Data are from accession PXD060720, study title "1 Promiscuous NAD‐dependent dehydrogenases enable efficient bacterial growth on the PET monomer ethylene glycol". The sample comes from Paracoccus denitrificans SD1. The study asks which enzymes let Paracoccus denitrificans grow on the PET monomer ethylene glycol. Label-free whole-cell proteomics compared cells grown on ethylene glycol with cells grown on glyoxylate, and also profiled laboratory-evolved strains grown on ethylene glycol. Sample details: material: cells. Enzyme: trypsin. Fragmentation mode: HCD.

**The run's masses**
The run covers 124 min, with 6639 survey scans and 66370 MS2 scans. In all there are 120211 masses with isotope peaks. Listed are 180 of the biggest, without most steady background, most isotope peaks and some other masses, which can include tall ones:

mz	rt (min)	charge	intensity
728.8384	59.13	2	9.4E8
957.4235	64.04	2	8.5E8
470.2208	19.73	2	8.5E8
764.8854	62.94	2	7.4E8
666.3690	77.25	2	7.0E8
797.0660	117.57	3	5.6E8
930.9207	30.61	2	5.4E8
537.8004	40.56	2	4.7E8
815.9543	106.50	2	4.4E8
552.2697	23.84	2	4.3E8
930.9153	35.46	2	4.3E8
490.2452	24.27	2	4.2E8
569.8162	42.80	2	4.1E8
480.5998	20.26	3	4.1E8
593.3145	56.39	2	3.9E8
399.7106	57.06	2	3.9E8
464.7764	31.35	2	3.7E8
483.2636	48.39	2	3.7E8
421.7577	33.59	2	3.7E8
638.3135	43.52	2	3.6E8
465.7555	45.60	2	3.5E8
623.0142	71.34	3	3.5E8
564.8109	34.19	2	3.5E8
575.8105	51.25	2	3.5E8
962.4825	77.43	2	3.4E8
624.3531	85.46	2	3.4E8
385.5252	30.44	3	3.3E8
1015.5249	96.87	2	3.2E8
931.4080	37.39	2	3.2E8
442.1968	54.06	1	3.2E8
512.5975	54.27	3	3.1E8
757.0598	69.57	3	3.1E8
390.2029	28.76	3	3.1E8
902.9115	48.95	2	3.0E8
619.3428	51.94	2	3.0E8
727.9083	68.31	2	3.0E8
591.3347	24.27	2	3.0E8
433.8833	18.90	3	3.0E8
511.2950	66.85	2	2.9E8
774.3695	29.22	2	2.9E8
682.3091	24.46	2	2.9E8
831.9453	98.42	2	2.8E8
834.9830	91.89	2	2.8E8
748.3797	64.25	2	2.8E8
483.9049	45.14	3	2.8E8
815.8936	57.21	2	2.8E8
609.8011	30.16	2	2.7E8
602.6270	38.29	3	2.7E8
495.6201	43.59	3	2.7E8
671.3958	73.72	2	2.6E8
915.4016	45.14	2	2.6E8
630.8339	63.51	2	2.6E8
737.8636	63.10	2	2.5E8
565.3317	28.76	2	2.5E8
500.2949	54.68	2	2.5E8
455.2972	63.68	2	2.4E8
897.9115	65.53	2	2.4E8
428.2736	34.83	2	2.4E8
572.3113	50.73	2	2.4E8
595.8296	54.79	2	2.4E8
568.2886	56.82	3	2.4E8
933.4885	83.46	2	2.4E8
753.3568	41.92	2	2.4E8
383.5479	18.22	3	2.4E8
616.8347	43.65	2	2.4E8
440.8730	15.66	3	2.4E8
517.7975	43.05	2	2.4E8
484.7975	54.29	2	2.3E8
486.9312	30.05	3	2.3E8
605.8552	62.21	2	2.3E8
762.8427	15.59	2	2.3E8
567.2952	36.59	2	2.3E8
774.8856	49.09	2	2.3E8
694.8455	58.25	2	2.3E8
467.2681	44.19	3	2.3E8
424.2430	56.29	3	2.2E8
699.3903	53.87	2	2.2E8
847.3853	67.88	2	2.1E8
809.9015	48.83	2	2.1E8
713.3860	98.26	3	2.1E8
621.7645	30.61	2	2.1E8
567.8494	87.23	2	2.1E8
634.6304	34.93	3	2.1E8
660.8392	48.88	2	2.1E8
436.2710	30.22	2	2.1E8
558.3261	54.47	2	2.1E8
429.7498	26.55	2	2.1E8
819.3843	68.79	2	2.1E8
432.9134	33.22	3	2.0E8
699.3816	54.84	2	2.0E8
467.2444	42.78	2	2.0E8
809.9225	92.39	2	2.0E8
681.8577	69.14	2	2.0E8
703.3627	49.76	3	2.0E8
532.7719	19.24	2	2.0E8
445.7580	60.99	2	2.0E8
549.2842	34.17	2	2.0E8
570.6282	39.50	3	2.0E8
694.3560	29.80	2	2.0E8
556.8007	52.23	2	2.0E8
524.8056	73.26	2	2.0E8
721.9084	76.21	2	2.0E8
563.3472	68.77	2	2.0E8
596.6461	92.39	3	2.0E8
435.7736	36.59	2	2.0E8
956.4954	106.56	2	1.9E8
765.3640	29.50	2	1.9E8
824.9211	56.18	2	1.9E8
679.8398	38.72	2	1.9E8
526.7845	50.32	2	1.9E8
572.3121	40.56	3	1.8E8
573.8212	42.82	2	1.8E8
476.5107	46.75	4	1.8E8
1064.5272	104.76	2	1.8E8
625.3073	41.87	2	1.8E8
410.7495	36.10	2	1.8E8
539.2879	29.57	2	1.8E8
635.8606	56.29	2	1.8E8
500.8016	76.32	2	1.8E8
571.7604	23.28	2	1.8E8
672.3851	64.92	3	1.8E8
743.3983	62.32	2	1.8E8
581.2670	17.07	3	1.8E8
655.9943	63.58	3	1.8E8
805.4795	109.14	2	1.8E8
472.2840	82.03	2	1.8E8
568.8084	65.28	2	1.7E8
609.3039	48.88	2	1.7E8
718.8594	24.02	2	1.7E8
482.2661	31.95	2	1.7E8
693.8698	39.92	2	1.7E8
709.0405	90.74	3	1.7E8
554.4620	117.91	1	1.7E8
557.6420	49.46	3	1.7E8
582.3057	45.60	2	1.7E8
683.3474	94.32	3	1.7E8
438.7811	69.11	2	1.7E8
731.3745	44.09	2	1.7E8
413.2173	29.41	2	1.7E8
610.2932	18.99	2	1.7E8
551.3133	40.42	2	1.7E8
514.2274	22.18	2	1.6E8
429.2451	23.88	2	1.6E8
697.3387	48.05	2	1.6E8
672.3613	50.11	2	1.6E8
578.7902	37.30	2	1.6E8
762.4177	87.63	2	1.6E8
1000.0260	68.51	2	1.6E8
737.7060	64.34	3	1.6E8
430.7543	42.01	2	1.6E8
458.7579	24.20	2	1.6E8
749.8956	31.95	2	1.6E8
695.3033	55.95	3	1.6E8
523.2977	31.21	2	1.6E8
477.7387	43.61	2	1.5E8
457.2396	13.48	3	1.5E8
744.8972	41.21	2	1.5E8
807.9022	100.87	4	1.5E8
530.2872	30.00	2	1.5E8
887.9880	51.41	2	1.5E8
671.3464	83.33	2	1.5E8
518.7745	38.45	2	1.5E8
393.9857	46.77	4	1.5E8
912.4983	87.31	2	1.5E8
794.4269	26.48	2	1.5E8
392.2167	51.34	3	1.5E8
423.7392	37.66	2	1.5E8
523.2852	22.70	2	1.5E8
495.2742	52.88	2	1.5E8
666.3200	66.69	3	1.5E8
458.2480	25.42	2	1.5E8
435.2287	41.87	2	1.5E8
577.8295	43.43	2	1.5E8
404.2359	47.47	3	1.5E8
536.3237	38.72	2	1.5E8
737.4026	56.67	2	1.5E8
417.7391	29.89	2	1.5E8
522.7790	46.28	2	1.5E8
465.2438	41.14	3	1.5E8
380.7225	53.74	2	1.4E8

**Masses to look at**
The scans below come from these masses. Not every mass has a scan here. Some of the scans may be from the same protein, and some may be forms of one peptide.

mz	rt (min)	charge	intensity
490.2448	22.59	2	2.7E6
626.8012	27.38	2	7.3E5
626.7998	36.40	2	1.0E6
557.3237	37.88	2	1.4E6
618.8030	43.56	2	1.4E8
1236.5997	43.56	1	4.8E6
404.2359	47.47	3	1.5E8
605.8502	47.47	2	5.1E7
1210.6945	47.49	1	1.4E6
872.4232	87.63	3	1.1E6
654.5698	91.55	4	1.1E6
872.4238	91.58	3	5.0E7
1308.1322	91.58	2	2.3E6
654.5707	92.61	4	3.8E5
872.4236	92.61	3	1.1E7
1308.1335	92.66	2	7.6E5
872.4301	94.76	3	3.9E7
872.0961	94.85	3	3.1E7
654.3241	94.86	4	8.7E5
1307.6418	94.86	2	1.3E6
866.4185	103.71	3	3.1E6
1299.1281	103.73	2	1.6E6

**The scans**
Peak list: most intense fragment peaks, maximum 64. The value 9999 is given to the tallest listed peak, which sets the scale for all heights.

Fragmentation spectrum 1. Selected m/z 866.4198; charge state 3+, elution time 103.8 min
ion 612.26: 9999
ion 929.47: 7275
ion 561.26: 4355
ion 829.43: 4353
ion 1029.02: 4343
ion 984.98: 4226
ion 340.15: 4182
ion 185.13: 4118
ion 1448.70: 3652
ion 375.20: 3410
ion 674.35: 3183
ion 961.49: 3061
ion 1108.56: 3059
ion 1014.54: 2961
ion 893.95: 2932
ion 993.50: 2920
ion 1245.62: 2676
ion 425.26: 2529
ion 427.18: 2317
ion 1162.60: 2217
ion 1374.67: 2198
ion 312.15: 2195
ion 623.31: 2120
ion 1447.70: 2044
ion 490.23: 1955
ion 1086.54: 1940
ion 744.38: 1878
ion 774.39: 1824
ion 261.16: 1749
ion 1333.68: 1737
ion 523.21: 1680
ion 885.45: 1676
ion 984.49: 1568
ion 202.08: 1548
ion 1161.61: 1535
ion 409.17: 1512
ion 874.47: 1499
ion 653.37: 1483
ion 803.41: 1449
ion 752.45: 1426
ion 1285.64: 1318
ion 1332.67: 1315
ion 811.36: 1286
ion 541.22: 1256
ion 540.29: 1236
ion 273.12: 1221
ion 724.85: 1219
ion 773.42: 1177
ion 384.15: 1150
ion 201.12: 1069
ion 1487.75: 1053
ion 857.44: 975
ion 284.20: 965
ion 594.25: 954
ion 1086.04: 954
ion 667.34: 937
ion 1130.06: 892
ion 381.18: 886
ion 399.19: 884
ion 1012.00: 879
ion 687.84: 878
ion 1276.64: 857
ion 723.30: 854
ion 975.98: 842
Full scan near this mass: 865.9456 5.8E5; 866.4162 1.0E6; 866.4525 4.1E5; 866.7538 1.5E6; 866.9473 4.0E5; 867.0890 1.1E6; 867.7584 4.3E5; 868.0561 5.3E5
Proposed sequence: [-17.0265]-QDLSNAQAEGLIEHFSTVIADNGGK
Reliability: firm
From: Small ribosomal subunit protein bS6 (rpsF, A1B0F8)
Fragment annotation:
internal IA	185.13
internal LS	201.12
internal SN	202.08
y3	261.16
internal SNA	273.12
internal GLI	284.20
a3	312.15
b3	340.15
y4	375.20
a4	399.19
b4-H2O	409.17
b4	427.18
y5	490.23
b5-H2O	523.21
b5	541.22
y6	561.26
b6-H2O	594.25
b6	612.26
y12^2+	623.31
y7	674.35
y13^2+	687.84
b7-NH3	723.30
y14^2+	744.38
y8	773.42
b8	811.36
y16^2+	829.43
y9-NH3	857.44
y9	874.47
y17-NH3^2+	885.45
y17^2+	893.95
y18^2+	929.47
y10	961.49
y19-H2O^2+	984.49
y19-NH3^2+	984.98
y19^2+	993.50
y20^2+	1029.02
y21^2+	1086.04
y21^2+ M+1	1086.54
y11	1108.56
y12	1245.62
y13	1374.67
y14	1487.75

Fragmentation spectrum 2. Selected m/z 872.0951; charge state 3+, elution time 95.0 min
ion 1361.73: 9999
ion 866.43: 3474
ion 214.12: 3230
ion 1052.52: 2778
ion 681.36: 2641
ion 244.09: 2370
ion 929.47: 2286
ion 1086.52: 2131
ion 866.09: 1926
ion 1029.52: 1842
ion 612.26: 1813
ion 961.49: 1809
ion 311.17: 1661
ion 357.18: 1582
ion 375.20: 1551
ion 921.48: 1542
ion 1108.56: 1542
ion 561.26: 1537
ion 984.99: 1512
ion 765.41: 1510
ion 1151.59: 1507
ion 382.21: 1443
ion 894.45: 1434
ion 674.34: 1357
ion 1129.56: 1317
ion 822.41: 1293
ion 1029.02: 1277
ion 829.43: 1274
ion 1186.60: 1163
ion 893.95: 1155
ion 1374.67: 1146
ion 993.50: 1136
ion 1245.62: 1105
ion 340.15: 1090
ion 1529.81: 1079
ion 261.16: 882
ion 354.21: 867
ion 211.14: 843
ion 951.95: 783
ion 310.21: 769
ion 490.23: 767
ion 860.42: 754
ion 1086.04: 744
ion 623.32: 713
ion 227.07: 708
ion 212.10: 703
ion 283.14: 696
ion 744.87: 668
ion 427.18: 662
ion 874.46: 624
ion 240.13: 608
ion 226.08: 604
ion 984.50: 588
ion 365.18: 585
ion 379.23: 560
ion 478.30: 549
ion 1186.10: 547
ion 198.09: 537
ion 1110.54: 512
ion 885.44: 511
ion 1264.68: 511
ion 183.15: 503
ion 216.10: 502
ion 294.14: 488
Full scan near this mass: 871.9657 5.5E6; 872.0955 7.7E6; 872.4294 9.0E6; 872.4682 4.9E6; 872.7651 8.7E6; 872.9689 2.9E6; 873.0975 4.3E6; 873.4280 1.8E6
Compared with scan 1, the neutral mass is about 17.03 Da heavier. Shared peaks include scan 1's y12^2+, y13, y16^2+, y17^2+, y18^2+, y19^2+, y20^2+ and y21^2+. Shifted by that mass: scan 1's b3 to 357.18.
Proposed sequence: QDLSNAQAEGLIEHFSTVIADNGGK
Reliability: firm
From: Small ribosomal subunit protein bS6 (rpsF, A1B0F8)
Fragment annotation:
a2	216.10
b2-H2O	226.08
b2-NH3	227.07
b2	244.09
y3	261.16
b3-NH3	340.15
b3	357.18
y4	375.20
b4-NH3	427.18
y5	490.23
y6	561.26
b6-NH3	612.26
y12^2+	623.32
y7	674.34
y16^2+	829.43
precursor-H2O^3+	866.09
precursor-NH3^3+	866.43
y9	874.46
y17-NH3^2+	885.44
y17^2+	893.95
y17^2+ M+1	894.45
y18^2+	929.47
y10	961.49
y19-H2O^2+	984.50
y19-NH3^2+	984.99
y19^2+	993.50
y20^2+	1029.02
y20^2+ M+1	1029.52
y21^2+	1086.04
y11	1108.56
y22^2+	1129.56
y23^2+	1186.10
y23^2+ M+1	1186.60
y12	1245.62
y13	1374.67

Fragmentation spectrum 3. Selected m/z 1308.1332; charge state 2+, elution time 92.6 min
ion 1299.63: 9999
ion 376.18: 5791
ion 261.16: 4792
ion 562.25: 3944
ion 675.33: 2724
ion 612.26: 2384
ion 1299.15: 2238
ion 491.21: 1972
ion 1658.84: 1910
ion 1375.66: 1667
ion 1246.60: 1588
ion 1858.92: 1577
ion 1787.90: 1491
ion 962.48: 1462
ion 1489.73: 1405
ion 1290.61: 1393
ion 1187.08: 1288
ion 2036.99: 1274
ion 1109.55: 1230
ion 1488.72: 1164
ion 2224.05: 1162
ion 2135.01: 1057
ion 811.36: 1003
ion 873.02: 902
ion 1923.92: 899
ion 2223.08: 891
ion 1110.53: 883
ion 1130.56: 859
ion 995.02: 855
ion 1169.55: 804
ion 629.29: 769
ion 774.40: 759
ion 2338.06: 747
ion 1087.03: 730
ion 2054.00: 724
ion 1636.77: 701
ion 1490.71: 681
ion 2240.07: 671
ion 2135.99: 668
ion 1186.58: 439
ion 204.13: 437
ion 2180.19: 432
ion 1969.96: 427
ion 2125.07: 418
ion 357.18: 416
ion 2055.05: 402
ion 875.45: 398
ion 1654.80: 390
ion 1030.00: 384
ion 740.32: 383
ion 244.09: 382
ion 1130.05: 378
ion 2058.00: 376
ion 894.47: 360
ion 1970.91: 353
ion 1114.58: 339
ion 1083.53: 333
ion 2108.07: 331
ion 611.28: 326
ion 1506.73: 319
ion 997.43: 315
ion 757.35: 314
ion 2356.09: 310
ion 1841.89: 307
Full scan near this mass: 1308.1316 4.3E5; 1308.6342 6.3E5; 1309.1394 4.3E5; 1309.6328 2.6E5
Against scan 2, the neutral mass is about 0.99 Da heavier. Recurring here: that scan's b2, b3 and y3. Moved by the same mass: that scan's y4 to 376.18, y5 to 491.21, y6 to 562.25, y7 to 675.33, y9 to 875.45.
Proposed sequence: QDLSNAQAEGLIEHFSTVIADN[+0.9840]GGK
Reliability: firm
From: Small ribosomal subunit protein bS6 (rpsF, A1B0F8)
Fragment annotation:
y2	204.13
b2	244.09
y3	261.16
b3	357.18
y4	376.18
y5	491.21
y6	562.25
b6-H2O	611.28
b6-NH3	612.26
b6	629.29
y7	675.33
b7-NH3	740.32
b7	757.35
y8	774.40
b8-NH3	811.36
y9	875.45
y10	962.48
b10-NH3	997.43
y11	1109.55
y22^2+	1130.05
y22^2+ M+1	1130.56
b22-NH3^2+	1169.55
y23^2+	1186.58
y12	1246.60
precursor-NH3^2+	1299.63
y13	1375.66
y14	1488.72
y14 M+1	1489.73
b14	1506.73
b15-NH3	1636.77
y16	1658.84
y17	1787.90
b17	1841.89
y18	1858.92
b18-NH3	1923.92
y19-NH3	1969.96
b19-NH3	2036.99
b19	2054.00
y20	2058.00
b20	2125.07
b21-NH3	2223.08
b21	2240.07
b22-NH3	2338.06

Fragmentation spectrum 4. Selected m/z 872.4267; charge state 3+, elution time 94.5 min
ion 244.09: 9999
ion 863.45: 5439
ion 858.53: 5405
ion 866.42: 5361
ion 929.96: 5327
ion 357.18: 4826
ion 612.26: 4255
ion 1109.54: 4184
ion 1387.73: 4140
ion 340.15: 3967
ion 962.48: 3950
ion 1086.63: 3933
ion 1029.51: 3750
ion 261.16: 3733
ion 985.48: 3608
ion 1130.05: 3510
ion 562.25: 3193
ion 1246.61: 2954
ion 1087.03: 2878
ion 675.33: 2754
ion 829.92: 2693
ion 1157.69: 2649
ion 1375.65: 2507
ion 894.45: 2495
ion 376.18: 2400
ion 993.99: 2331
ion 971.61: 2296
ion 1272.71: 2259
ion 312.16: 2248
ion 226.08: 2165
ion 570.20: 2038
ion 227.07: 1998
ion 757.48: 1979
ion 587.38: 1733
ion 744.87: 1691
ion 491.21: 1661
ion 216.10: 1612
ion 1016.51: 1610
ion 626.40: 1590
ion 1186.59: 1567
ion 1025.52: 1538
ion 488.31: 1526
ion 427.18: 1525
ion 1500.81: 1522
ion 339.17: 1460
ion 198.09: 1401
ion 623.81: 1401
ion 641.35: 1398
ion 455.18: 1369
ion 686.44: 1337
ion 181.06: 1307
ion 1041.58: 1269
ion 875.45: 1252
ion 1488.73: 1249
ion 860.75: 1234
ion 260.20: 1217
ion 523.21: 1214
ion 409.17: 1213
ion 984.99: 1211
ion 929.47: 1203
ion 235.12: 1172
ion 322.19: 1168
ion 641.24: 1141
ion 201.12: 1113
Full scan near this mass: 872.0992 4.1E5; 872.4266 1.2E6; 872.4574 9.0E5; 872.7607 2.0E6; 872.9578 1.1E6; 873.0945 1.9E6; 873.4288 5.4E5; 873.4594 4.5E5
Same neutral mass as scan 3, in a different charge state, but 2 min later. Recurring here: that scan's y9, y10, y11, y12, y13, y14, y22^2+ and y23^2+.
Proposed sequence: QDLSNAQAEGLIEHFSTVIADN[+0.9840]GGK
Reliability: firm
From: Small ribosomal subunit protein bS6 (rpsF, A1B0F8)
Fragment annotation:
internal LS	201.12
a2	216.10
b2-H2O	226.08
b2-NH3	227.07
b2	244.09
y3	261.16
b3-H2O	339.17
b3-NH3	340.15
b3	357.18
y4	376.18
b4-NH3	427.18
y5	491.21
y6	562.25
b6-NH3	612.26
y12^2+	623.81
y7	675.33
y14^2+	744.87
y16^2+	829.92
precursor-H2O^3+	866.42
y9	875.45
y17^2+	894.45
y18^2+	929.96
y10	962.48
y19-H2O^2+	984.99
y19-NH3^2+	985.48
y19^2+	993.99
y20^2+	1029.51
y11	1109.54
y22^2+	1130.05
y23^2+	1186.59
y12	1246.61
y13	1375.65
y14	1488.73

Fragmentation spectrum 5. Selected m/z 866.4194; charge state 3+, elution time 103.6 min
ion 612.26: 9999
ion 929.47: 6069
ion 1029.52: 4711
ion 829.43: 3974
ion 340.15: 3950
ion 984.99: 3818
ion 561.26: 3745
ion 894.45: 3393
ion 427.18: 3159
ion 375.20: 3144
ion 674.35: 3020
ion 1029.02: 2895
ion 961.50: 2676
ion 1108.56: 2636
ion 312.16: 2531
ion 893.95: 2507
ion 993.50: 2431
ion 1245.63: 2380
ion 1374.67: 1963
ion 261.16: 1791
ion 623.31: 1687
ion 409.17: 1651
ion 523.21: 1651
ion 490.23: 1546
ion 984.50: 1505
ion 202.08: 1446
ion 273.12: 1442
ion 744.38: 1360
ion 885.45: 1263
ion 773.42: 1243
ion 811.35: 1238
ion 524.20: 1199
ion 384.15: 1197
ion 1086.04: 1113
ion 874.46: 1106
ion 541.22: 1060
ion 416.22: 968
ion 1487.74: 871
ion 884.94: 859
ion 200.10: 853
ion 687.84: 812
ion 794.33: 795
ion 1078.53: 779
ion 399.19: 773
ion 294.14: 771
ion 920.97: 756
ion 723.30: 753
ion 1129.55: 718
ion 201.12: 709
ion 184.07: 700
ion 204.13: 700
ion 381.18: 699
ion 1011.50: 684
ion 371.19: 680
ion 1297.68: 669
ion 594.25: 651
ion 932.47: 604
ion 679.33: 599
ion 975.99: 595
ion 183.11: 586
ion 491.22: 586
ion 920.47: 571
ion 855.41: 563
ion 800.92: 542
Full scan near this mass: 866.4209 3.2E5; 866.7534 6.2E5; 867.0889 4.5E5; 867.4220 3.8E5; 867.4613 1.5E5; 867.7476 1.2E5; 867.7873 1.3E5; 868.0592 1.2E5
The same precursor as scan 1 and at about the same time. Recurring here: that scan's y14, y14^2+, y16^2+, y17^2+, y18^2+, y19^2+, y20^2+ and y21^2+.
Proposed sequence: [-17.0265]-QDLSNAQAEGLIEHFSTVIADNGGK
Reliability: firm
From: Small ribosomal subunit protein bS6 (rpsF, A1B0F8)
Fragment annotation:
internal LS-H2O	183.11
internal SN-H2O	184.07
internal AQ	200.10
internal LS	201.12
internal SN	202.08
y2	204.13
y3	261.16
internal SNA	273.12
a3	312.16
b3	340.15
internal AEGL	371.19
y4	375.20
a4	399.19
b4-H2O	409.17
b4	427.18
y5	490.23
b5-H2O	523.21
b5-NH3	524.20
b5	541.22
y6	561.26
b6-H2O	594.25
b6	612.26
y12^2+	623.31
y7	674.35
y13^2+	687.84
b7-NH3	723.30
y14^2+	744.38
y8	773.42
b8-NH3	794.33
y15^2+	800.92
b8	811.35
y16^2+	829.43
y9	874.46
y17-H2O^2+	884.94
y17-H2O^2+ M+1	885.45
y17^2+	893.95
y17^2+ M+1	894.45
y18-H2O^2+	920.47
y18-NH3^2+	920.97
y18^2+	929.47
y10	961.50
y19-H2O^2+	984.50
y19-NH3^2+	984.99
y19^2+	993.50
y20^2+	1029.02
y20^2+ M+1	1029.52
y21^2+	1086.04
y11	1108.56
y22^2+	1129.55
y12	1245.63
y13	1374.67
y14	1487.74

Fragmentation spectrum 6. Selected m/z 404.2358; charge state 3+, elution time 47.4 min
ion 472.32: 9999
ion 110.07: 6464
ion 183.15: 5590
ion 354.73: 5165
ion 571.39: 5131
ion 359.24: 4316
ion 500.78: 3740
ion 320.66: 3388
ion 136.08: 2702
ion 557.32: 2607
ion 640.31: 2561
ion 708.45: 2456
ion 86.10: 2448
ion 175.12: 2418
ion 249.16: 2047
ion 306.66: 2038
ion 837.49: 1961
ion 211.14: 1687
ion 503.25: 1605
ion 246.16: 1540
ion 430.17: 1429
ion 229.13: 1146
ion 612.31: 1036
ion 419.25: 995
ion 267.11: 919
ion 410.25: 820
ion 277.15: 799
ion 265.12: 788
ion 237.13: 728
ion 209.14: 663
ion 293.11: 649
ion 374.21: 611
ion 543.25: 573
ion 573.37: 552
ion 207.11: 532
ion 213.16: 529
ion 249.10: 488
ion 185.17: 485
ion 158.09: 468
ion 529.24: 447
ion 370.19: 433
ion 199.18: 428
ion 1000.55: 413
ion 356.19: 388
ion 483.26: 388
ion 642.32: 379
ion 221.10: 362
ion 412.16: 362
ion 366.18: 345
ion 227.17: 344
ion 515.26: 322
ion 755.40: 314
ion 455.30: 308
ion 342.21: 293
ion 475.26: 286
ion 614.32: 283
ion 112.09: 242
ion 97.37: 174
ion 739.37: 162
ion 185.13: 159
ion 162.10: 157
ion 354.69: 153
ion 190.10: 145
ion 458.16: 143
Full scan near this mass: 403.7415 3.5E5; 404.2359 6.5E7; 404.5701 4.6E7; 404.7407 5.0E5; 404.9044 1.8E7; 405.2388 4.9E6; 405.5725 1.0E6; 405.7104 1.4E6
Proposed sequence: PLYEHVLIAR
Reliability: firm
From: Small ribosomal subunit protein bS6 (rpsF, A1B0F8)
Fragment annotation:
imm L/I	86.10
imm H	110.07
imm R-NH3	112.09
imm Y	136.08
y1-NH3	158.09
y1	175.12
a2	183.15
internal IA	185.13
internal VL-CO	185.17
internal LI-CO	199.18
internal HV-CO	209.14
b2	211.14
internal VL	213.16
internal LI	227.17
y2-NH3	229.13
internal HV	237.13
y2	246.16
internal EH-H2O	249.10
internal LY-CO	249.16
internal YE-CO	265.12
internal EH	267.11
internal LY	277.15
internal YE	293.11
b5^2+	320.66
y3-NH3	342.21
y6^2+	354.73
b3-H2O	356.19
y3	359.24
internal EHV	366.18
b6^2+	370.19
b3	374.21
y7-H2O^2+	410.25
internal YEH-H2O	412.16
y7^2+	419.25
internal YEH	430.17
y4-NH3	455.30
y4	472.32
a4	475.26
y8^2+	500.78
b4	503.25
internal YEHV	529.24
internal LYEH	543.25
y9^2+	557.32
y5	571.39
a5	612.31
b5	640.31
y6	708.45
b6	739.37
y7	837.49
y8	1000.55

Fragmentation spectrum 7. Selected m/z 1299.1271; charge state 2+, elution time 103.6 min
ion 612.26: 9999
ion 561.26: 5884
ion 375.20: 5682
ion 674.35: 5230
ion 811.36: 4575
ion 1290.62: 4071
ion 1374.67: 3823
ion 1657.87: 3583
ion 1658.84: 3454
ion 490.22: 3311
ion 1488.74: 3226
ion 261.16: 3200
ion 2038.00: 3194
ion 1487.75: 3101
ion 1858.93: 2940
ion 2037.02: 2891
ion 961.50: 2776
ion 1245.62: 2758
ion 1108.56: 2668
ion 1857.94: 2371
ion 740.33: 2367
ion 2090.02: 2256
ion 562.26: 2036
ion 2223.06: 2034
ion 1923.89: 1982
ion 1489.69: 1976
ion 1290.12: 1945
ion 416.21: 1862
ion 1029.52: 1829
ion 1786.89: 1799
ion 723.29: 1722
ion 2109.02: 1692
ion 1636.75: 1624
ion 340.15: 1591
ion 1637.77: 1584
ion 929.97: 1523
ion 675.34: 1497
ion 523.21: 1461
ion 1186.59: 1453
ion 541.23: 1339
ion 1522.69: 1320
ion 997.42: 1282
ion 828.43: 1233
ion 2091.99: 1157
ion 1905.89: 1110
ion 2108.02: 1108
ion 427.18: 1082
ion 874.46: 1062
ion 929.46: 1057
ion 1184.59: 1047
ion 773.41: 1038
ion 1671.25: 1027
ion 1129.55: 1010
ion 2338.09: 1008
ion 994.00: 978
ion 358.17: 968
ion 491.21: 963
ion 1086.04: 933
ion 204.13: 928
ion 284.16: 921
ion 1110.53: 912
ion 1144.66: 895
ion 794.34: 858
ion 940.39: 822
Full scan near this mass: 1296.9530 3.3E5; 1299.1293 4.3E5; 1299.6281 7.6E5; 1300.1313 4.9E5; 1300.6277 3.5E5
Same neutral mass as scan 1, in a different charge state and at about the same time. The peaks in common include that scan's y9, y10, y11, y12, y13, y14, y18^2+ and y21^2+.
Proposed sequence: [-17.0265]-QDLSNAQAEGLIEHFSTVIADNGGK
Reliability: firm
From: Small ribosomal subunit protein bS6 (rpsF, A1B0F8)
Fragment annotation:
y2	204.13
y3	261.16
b3	340.15
y4-NH3	358.17
y4	375.20
b4	427.18
y5	490.22
b5-H2O	523.21
b5	541.23
y6	561.26
b6	612.26
y7	674.35
b7-NH3	723.29
b7	740.33
y8	773.41
b8-NH3	794.34
b8	811.36
y9	874.46
y18^2+	929.46
y18^2+ M+1	929.97
b9	940.39
y10	961.50
b10	997.42
y21^2+	1086.04
y11	1108.56
y22^2+	1129.55
y12	1245.62
precursor-H2O^2+	1290.12
precursor-NH3^2+	1290.62
y13	1374.67
y14	1487.75
y14 M+1	1488.74
b14	1489.69
b15	1636.75
y16	1657.87
y17	1786.89
y18	1857.94
b18-H2O	1905.89
b18	1923.89
b20-H2O	2090.02
b20	2108.02
b20 M+1	2109.02
b21	2223.06

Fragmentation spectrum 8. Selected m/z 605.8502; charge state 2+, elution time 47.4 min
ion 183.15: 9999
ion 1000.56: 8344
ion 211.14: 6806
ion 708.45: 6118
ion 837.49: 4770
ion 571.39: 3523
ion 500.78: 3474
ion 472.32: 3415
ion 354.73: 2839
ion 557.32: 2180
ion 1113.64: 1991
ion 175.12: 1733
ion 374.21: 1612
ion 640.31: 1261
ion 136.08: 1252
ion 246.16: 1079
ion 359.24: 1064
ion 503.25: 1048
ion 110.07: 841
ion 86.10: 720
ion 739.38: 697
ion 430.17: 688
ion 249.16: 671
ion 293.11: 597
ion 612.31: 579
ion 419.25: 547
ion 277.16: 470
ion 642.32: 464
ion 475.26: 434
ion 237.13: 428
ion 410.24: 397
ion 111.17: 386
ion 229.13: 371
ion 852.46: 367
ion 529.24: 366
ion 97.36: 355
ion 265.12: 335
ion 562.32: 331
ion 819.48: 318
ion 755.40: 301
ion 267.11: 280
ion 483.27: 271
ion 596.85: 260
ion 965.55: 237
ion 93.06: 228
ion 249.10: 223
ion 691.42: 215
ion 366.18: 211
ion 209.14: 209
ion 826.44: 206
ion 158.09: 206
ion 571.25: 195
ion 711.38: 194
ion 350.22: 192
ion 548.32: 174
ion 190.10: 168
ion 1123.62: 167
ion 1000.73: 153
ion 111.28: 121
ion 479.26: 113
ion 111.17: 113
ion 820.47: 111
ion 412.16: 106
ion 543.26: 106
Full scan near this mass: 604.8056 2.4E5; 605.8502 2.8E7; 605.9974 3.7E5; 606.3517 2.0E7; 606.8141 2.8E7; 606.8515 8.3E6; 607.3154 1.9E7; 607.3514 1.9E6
Same neutral mass as scan 6, in a different charge state and at about the same time. Shared peaks include that scan's y5, y6, y6^2+, y7, y7^2+, y8, y8^2+ and y9^2+.
Proposed sequence: PLYEHVLIAR
Reliability: firm
From: Small ribosomal subunit protein bS6 (rpsF, A1B0F8)
Fragment annotation:
imm L/I	86.10
imm H	110.07
imm Y	136.08
y1-NH3	158.09
y1	175.12
a2	183.15
internal HV-CO	209.14
b2	211.14
y2-NH3	229.13
internal HV	237.13
y2	246.16
internal EH-H2O	249.10
internal LY-CO	249.16
internal YE-CO	265.12
internal EH	267.11
internal LY	277.16
internal YE	293.11
internal HVL	350.22
y6^2+	354.73
y3	359.24
internal EHV	366.18
b3	374.21
y7-H2O^2+	410.24
internal YEH-H2O	412.16
y7^2+	419.25
internal YEH	430.17
y4	472.32
a4	475.26
internal EHVL	479.26
y8^2+	500.78
b4	503.25
internal YEHV	529.24
internal LYEH	543.26
y9-H2O^2+	548.32
y9^2+	557.32
y5	571.39
precursor-H2O^2+	596.85
a5	612.31
b5	640.31
y6-NH3	691.42
y6	708.45
a6	711.38
b6	739.38
y7-H2O	819.48
y7-NH3	820.47
y7	837.49
b7	852.46
b8	965.55
y8	1000.56
y9	1113.64

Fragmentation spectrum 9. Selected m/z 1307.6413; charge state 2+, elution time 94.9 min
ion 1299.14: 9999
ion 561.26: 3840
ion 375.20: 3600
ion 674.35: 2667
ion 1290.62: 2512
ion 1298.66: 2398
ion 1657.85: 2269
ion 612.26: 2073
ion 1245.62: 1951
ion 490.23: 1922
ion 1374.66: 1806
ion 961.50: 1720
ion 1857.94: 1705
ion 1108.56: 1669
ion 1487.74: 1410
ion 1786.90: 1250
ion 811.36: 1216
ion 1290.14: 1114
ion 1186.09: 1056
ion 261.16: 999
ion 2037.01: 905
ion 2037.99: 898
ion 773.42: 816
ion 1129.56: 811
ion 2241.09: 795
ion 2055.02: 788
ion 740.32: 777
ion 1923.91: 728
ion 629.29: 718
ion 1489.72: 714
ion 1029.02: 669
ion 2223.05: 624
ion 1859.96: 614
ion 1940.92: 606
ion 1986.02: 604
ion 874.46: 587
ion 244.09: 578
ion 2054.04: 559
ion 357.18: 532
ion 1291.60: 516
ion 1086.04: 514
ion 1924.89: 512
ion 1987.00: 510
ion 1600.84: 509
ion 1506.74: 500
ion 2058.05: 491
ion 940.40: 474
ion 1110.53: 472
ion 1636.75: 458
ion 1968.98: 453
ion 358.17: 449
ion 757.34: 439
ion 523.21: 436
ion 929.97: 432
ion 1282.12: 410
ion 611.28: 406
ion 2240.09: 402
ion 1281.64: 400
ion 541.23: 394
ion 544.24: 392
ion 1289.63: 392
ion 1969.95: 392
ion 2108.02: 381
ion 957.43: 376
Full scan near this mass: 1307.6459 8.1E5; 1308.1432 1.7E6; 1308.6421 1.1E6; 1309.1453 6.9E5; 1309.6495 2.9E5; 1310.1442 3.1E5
The same neutral mass as scan 2, at another charge and at about the same time. Shared peaks include scan 2's y10, y11, y12, y13, y20^2+, y21^2+, y22^2+ and y23^2+.
Proposed sequence: QDLSNAQAEGLIEHFSTVIADNGGK
Reliability: firm
From: Small ribosomal subunit protein bS6 (rpsF, A1B0F8)
Fragment annotation:
b2	244.09
y3	261.16
b3	357.18
y4-NH3	358.17
y4	375.20
y5	490.23
b5-NH3	541.23
y6-NH3	544.24
y6	561.26
b6-H2O	611.28
b6-NH3	612.26
b6	629.29
y7	674.35
b7-NH3	740.32
b7	757.34
y8	773.42
b8-NH3	811.36
y9	874.46
b9-NH3	940.40
b9	957.43
y10	961.50
y20^2+	1029.02
y21^2+	1086.04
y11	1108.56
y22^2+	1129.56
y23^2+	1186.09
y12	1245.62
precursor-NH3^2+	1299.14
y13	1374.66
y14	1487.74
y15	1600.84
b15-NH3	1636.75
y16	1657.85
y17	1786.90
y18	1857.94
b18-NH3	1923.91
b18	1940.92
y19-NH3	1968.98
b19-NH3	2037.01
b19	2054.04
b20-NH3	2108.02
b21-NH3	2223.05
b21	2240.09
y22-NH3	2241.09

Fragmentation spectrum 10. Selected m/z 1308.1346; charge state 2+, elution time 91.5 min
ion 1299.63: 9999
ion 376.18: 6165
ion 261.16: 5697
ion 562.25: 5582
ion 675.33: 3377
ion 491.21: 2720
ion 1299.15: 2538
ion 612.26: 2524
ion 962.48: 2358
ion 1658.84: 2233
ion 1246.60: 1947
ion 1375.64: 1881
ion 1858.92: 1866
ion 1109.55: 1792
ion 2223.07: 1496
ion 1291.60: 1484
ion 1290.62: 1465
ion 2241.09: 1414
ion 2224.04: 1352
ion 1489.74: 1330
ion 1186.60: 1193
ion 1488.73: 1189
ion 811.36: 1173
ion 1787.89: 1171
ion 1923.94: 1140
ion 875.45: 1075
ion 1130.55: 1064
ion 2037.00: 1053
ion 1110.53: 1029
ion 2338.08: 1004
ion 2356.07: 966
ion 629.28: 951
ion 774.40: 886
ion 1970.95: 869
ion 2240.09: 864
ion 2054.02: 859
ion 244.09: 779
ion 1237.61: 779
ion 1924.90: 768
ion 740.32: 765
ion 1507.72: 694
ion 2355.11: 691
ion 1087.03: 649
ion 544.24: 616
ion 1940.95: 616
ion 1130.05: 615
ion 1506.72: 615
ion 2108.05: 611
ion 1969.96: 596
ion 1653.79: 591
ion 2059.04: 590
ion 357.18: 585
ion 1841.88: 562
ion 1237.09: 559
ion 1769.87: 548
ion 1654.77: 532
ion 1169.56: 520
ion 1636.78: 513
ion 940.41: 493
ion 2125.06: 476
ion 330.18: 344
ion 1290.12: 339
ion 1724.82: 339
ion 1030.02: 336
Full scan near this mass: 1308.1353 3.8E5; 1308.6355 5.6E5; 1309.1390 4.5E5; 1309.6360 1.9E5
Same precursor as scan 3. Recurring here: that scan's y12, y13, y14, y16, y17, y18, y22^2+ and y23^2+.
Proposed sequence: QDLSNAQAEGLIEHFSTVIADN[+0.9840]GGK
Reliability: firm
From: Small ribosomal subunit protein bS6 (rpsF, A1B0F8)
Fragment annotation:
b2	244.09
y3	261.16
b3	357.18
y4	376.18
y5	491.21
y6-H2O	544.24
y6	562.25
b6-NH3	612.26
b6	629.28
y7	675.33
b7-NH3	740.32
y8	774.40
b8-NH3	811.36
y9	875.45
b9-NH3	940.41
y10	962.48
y11	1109.55
y22^2+	1130.05
y22^2+ M+1	1130.55
b22-NH3^2+	1169.56
y23^2+	1186.60
y12	1246.60
precursor-H2O^2+	1299.15
precursor-NH3^2+	1299.63
y13	1375.64
y14	1488.73
y14 M+1	1489.74
b14	1506.72
b14 M+1	1507.72
b15-NH3	1636.78
b15	1653.79
y16	1658.84
y17-H2O	1769.87
y17	1787.89
b17	1841.88
y18	1858.92
b18-NH3	1923.94
b18	1940.95
y19-NH3	1969.96
y19-NH3 M+1	1970.95
b19-NH3	2037.00
b19	2054.02
b20-NH3	2108.05
b20	2125.06
b21-NH3	2223.07
b21	2240.09
y22-H2O	2241.09
b22-NH3	2338.08
b22	2355.11

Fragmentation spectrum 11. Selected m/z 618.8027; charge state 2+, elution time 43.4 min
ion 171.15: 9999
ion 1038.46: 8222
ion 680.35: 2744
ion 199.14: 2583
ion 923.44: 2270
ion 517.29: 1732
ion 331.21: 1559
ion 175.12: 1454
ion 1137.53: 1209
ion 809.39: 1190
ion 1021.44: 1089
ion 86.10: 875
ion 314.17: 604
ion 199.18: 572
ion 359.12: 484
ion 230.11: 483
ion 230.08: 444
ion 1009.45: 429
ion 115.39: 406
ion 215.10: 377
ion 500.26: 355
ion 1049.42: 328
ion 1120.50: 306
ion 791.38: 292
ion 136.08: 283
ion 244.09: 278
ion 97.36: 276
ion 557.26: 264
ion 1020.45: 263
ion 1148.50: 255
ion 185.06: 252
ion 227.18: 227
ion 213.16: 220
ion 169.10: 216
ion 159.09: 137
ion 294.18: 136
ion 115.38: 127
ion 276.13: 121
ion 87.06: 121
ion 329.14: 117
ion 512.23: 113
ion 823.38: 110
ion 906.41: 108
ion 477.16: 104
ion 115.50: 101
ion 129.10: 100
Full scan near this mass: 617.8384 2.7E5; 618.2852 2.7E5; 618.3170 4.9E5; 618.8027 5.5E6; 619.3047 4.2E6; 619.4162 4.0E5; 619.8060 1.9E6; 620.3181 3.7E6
Proposed sequence: VVDNEYWGVR
Reliability: firm
From: Small ribosomal subunit protein bS6 (rpsF, A1B0F8)
Fragment annotation:
imm N	87.06
imm Y	136.08
imm W	159.09
a2	171.15
y1	175.12
b2	199.14
internal VD	215.10
internal DN	230.08
internal NE	244.09
b3	314.17
internal VDN	329.14
y3	331.21
internal DNE	359.12
y4-NH3	500.26
y4	517.29
b5	557.26
y5	680.35
y6-H2O	791.38
y6	809.39
b7	906.41
y7	923.44
y8-H2O	1020.45
y8-NH3	1021.44
y8	1038.46
y9-NH3	1120.50
y9	1137.53

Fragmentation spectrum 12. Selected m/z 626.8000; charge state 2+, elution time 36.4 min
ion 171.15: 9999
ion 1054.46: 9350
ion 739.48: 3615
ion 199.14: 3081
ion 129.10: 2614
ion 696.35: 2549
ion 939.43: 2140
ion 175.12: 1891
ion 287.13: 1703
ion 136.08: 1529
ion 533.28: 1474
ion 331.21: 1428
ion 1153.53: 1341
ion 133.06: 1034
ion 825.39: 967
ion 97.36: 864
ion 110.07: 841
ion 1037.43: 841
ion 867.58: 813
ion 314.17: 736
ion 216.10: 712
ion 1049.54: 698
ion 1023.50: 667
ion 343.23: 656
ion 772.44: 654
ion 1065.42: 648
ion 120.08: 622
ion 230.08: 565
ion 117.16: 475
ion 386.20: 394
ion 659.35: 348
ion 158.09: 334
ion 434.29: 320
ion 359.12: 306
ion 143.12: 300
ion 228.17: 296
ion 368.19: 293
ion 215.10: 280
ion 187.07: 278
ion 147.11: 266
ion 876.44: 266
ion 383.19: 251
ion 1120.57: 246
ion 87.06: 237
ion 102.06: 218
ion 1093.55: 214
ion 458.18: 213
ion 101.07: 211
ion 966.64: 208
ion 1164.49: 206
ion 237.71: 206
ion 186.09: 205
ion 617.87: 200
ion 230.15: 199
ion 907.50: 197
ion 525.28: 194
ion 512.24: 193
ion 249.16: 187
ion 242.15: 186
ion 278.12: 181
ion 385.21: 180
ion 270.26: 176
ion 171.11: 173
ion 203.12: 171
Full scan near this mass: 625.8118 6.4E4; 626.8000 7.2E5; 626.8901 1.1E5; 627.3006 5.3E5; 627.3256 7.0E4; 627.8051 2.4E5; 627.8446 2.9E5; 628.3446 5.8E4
Relative to scan 11, the neutral mass is about 15.99 Da heavier. Recurring here: scan 11's b2, b3, y1 and y3. Moved by the same mass: that scan's y4 to 533.28, y5 to 696.35, y6 to 825.39, y7 to 939.43, y8 to 1054.46.
Proposed sequence: VVDNEYW[+15.9949]GVR
Reliability: good
From: Small ribosomal subunit protein bS6 (rpsF, A1B0F8)
Fragment annotation:
imm N	87.06
imm E	102.06
imm Y	136.08
y1-NH3	158.09
a2	171.15
y1	175.12
b2	199.14
internal VD	215.10
internal DN	230.08
b3	314.17
y3	331.21
internal DNE	359.12
y4	533.28
y5	696.35
y6	825.39
y7	939.43
y8-NH3	1037.43
y8	1054.46
y9	1153.53

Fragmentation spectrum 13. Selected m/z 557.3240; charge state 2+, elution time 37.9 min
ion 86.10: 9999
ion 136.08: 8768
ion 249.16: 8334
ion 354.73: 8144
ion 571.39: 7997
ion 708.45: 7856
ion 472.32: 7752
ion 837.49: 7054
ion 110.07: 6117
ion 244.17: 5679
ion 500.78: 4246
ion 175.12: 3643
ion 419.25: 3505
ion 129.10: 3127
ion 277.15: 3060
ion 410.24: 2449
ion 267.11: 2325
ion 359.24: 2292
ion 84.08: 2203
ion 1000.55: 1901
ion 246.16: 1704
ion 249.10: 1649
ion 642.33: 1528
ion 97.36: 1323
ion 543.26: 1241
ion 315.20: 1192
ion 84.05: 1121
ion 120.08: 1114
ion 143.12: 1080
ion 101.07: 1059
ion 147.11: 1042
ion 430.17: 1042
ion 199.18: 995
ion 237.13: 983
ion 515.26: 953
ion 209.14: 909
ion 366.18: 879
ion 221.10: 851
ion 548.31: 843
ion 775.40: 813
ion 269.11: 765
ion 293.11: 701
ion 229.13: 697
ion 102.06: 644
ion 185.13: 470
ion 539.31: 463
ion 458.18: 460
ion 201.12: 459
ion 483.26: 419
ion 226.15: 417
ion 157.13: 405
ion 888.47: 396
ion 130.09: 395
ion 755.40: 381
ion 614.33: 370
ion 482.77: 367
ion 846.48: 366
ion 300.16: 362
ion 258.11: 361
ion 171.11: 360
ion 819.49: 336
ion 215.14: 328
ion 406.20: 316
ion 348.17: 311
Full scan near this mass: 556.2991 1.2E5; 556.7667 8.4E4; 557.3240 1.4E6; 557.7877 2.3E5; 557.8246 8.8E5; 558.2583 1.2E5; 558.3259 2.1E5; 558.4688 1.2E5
Compared with scan 6, this peptide measures about 97.05 Da lighter. The peaks in common include that scan's y4, y5, y6, y6^2+, y7, y7^2+, y8 and y8^2+. Shifted by that mass: scan 6's b3 to 277.15 (b2 here), b4 to 406.20 (b3 here), b5 to 543.26 (b4 here), b6 to 642.33 (b5 here).
Proposed sequence: LYEHVLIAR
Reliability: firm
From: Small ribosomal subunit protein bS6 (rpsF, A1B0F8)
Fragment annotation:
imm E-H2O	84.05
imm L/I	86.10
imm E	102.06
imm H	110.07
imm Y	136.08
internal IA-CO	157.13
y1	175.12
internal IA	185.13
internal HV-CO	209.14
y2-NH3	229.13
internal HV	237.13
y2	246.16
internal EH-H2O	249.10
a2	249.16
internal EH	267.11
b2	277.15
internal YE	293.11
internal EHV-H2O	348.17
y6^2+	354.73
y3	359.24
internal EHV	366.18
b3	406.20
y7-H2O^2+	410.24
y7^2+	419.25
internal YEH	430.17
y4	472.32
y8^2+	500.78
a4	515.26
b4	543.26
y5	571.39
a5	614.33
b5	642.33
y6	708.45
b6	755.40
y7-H2O	819.49
y7	837.49
y8	1000.55

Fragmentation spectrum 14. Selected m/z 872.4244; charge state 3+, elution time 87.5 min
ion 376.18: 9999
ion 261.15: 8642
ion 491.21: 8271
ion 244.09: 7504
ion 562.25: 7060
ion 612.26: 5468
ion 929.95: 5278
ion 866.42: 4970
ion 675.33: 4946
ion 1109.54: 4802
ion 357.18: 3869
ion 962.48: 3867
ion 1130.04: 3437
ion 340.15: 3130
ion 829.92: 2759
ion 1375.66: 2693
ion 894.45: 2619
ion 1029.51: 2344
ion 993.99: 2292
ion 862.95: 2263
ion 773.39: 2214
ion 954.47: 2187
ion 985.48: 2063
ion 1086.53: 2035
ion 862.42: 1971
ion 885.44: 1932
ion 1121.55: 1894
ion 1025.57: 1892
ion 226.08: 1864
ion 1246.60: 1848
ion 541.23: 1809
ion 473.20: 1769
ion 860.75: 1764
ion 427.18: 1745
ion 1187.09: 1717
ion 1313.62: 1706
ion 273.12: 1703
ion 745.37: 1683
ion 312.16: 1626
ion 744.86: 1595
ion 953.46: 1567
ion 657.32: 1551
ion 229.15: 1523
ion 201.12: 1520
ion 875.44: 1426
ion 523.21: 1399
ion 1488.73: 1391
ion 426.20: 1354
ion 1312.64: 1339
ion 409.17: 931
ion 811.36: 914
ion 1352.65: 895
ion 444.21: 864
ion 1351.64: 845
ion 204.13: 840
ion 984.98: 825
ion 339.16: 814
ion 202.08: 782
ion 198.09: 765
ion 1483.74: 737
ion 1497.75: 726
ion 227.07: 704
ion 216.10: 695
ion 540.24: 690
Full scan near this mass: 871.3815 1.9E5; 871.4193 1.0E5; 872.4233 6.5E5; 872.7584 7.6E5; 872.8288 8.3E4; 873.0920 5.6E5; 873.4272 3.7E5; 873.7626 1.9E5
The same neutral mass as scan 3, in a different charge state, but 5 min earlier. The peaks in common include that scan's y7, y9, y10, y11, y12, y13, y14 and y22^2+.
Proposed sequence: QDLSNAQAEGLIEHFSTVIADN[+0.9840]GGK
Reliability: firm
From: Small ribosomal subunit protein bS6 (rpsF, A1B0F8)
Fragment annotation:
internal LS	201.12
internal SN	202.08
y2	204.13
a2	216.10
b2-H2O	226.08
b2-NH3	227.07
b2	244.09
y3	261.15
internal SNA	273.12
b3-H2O	339.16
b3-NH3	340.15
b3	357.18
y4	376.18
b4-H2O	426.20
b4-NH3	427.18
b4	444.21
y5-H2O	473.20
y5	491.21
b5-H2O	540.24
b5-NH3	541.23
y6	562.25
b6-NH3	612.26
y7-H2O	657.32
y7	675.33
y14^2+	744.86
y14^2+ M+1	745.37
b8-NH3	811.36
y16^2+	829.92
precursor-H2O^3+	866.42
y9	875.44
y17-H2O^2+	885.44
y17^2+	894.45
y18^2+	929.95
y10	962.48
y19-H2O^2+	984.98
y19-NH3^2+	985.48
y19^2+	993.99
y20^2+	1029.51
y21^2+	1086.53
y11	1109.54
y22-NH3^2+	1121.55
y22^2+	1130.04
y12	1246.60
b13-H2O	1351.64
b13-H2O M+1	1352.65
y13	1375.66
y14	1488.73

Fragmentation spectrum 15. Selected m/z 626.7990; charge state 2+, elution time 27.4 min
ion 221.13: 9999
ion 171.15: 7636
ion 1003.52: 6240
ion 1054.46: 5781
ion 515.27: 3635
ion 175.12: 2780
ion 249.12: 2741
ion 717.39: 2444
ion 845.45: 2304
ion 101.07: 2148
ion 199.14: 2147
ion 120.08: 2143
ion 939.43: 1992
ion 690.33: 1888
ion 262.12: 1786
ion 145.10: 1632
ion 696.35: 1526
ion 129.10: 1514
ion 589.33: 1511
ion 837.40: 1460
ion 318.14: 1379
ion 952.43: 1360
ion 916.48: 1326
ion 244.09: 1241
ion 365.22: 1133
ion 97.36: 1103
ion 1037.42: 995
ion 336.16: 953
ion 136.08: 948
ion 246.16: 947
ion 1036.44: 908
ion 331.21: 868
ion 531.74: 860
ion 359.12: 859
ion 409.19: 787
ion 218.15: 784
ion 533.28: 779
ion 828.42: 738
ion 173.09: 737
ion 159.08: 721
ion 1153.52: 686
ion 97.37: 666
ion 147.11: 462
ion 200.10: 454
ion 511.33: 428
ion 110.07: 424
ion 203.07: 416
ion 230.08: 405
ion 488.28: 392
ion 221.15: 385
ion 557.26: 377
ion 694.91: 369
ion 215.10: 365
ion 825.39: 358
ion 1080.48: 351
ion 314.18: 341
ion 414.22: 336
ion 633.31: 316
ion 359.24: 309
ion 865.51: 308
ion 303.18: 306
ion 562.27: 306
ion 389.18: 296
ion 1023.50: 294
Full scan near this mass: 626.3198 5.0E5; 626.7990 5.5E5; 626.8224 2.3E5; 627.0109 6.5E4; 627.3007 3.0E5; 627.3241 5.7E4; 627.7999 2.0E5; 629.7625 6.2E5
The same precursor as scan 12, but 9 min earlier. Recurring here: scan 12's y1, y3, y4, y5, y6, y7, y8 and y9.
Proposed sequence: VVDNEYW[+15.9949]GVR
Reliability: good
From: Small ribosomal subunit protein bS6 (rpsF, A1B0F8)
Fragment annotation:
imm Y	136.08
a2	171.15
y1	175.12
b2	199.14
y3	331.21
internal DNE	359.12
y4-H2O	515.27
y4	533.28
b5	557.26
y5	696.35
y6	825.39
y7	939.43
y8-H2O	1036.44
y8-NH3	1037.42
y8	1054.46
y9	1153.52

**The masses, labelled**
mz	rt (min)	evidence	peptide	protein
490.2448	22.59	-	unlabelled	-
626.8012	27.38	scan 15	VVDNEYW[+15.9949]GVR	rpsF
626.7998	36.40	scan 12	VVDNEYW[+15.9949]GVR	rpsF
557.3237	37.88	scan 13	LYEHVLIAR	rpsF
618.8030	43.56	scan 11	VVDNEYWGVR	rpsF
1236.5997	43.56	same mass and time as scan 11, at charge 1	VVDNEYWGVR	rpsF
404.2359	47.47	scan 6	PLYEHVLIAR	rpsF
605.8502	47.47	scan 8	PLYEHVLIAR	rpsF
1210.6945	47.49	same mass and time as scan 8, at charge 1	PLYEHVLIAR	rpsF
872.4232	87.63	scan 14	QDLSNAQAEGLIEHFSTVIADN[+0.9840]GGK	rpsF
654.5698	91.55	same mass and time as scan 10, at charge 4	QDLSNAQAEGLIEHFSTVIADN[+0.9840]GGK	rpsF
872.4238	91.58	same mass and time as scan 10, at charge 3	QDLSNAQAEGLIEHFSTVIADN[+0.9840]GGK	rpsF
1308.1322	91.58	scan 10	QDLSNAQAEGLIEHFSTVIADN[+0.9840]GGK	rpsF
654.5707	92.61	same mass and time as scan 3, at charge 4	QDLSNAQAEGLIEHFSTVIADN[+0.9840]GGK	rpsF
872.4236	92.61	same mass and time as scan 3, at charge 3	QDLSNAQAEGLIEHFSTVIADN[+0.9840]GGK	rpsF
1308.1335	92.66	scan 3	QDLSNAQAEGLIEHFSTVIADN[+0.9840]GGK	rpsF
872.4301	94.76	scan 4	QDLSNAQAEGLIEHFSTVIADN[+0.9840]GGK	rpsF
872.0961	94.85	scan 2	QDLSNAQAEGLIEHFSTVIADNGGK	rpsF
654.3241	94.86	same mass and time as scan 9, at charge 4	QDLSNAQAEGLIEHFSTVIADNGGK	rpsF
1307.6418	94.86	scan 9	QDLSNAQAEGLIEHFSTVIADNGGK	rpsF
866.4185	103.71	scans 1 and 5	[-17.0265]-QDLSNAQAEGLIEHFSTVIADNGGK	rpsF
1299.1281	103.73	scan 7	[-17.0265]-QDLSNAQAEGLIEHFSTVIADNGGK	rpsF

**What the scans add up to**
- Scans 1, 2, 3, 4, 5, 6, 7, 8, 9, 10, 11, 12, 13, 14 and 15: 4 peptides of Small ribosomal subunit protein bS6 (rpsF, A1B0F8). These scans cover residues 2-46 of its 131 residues.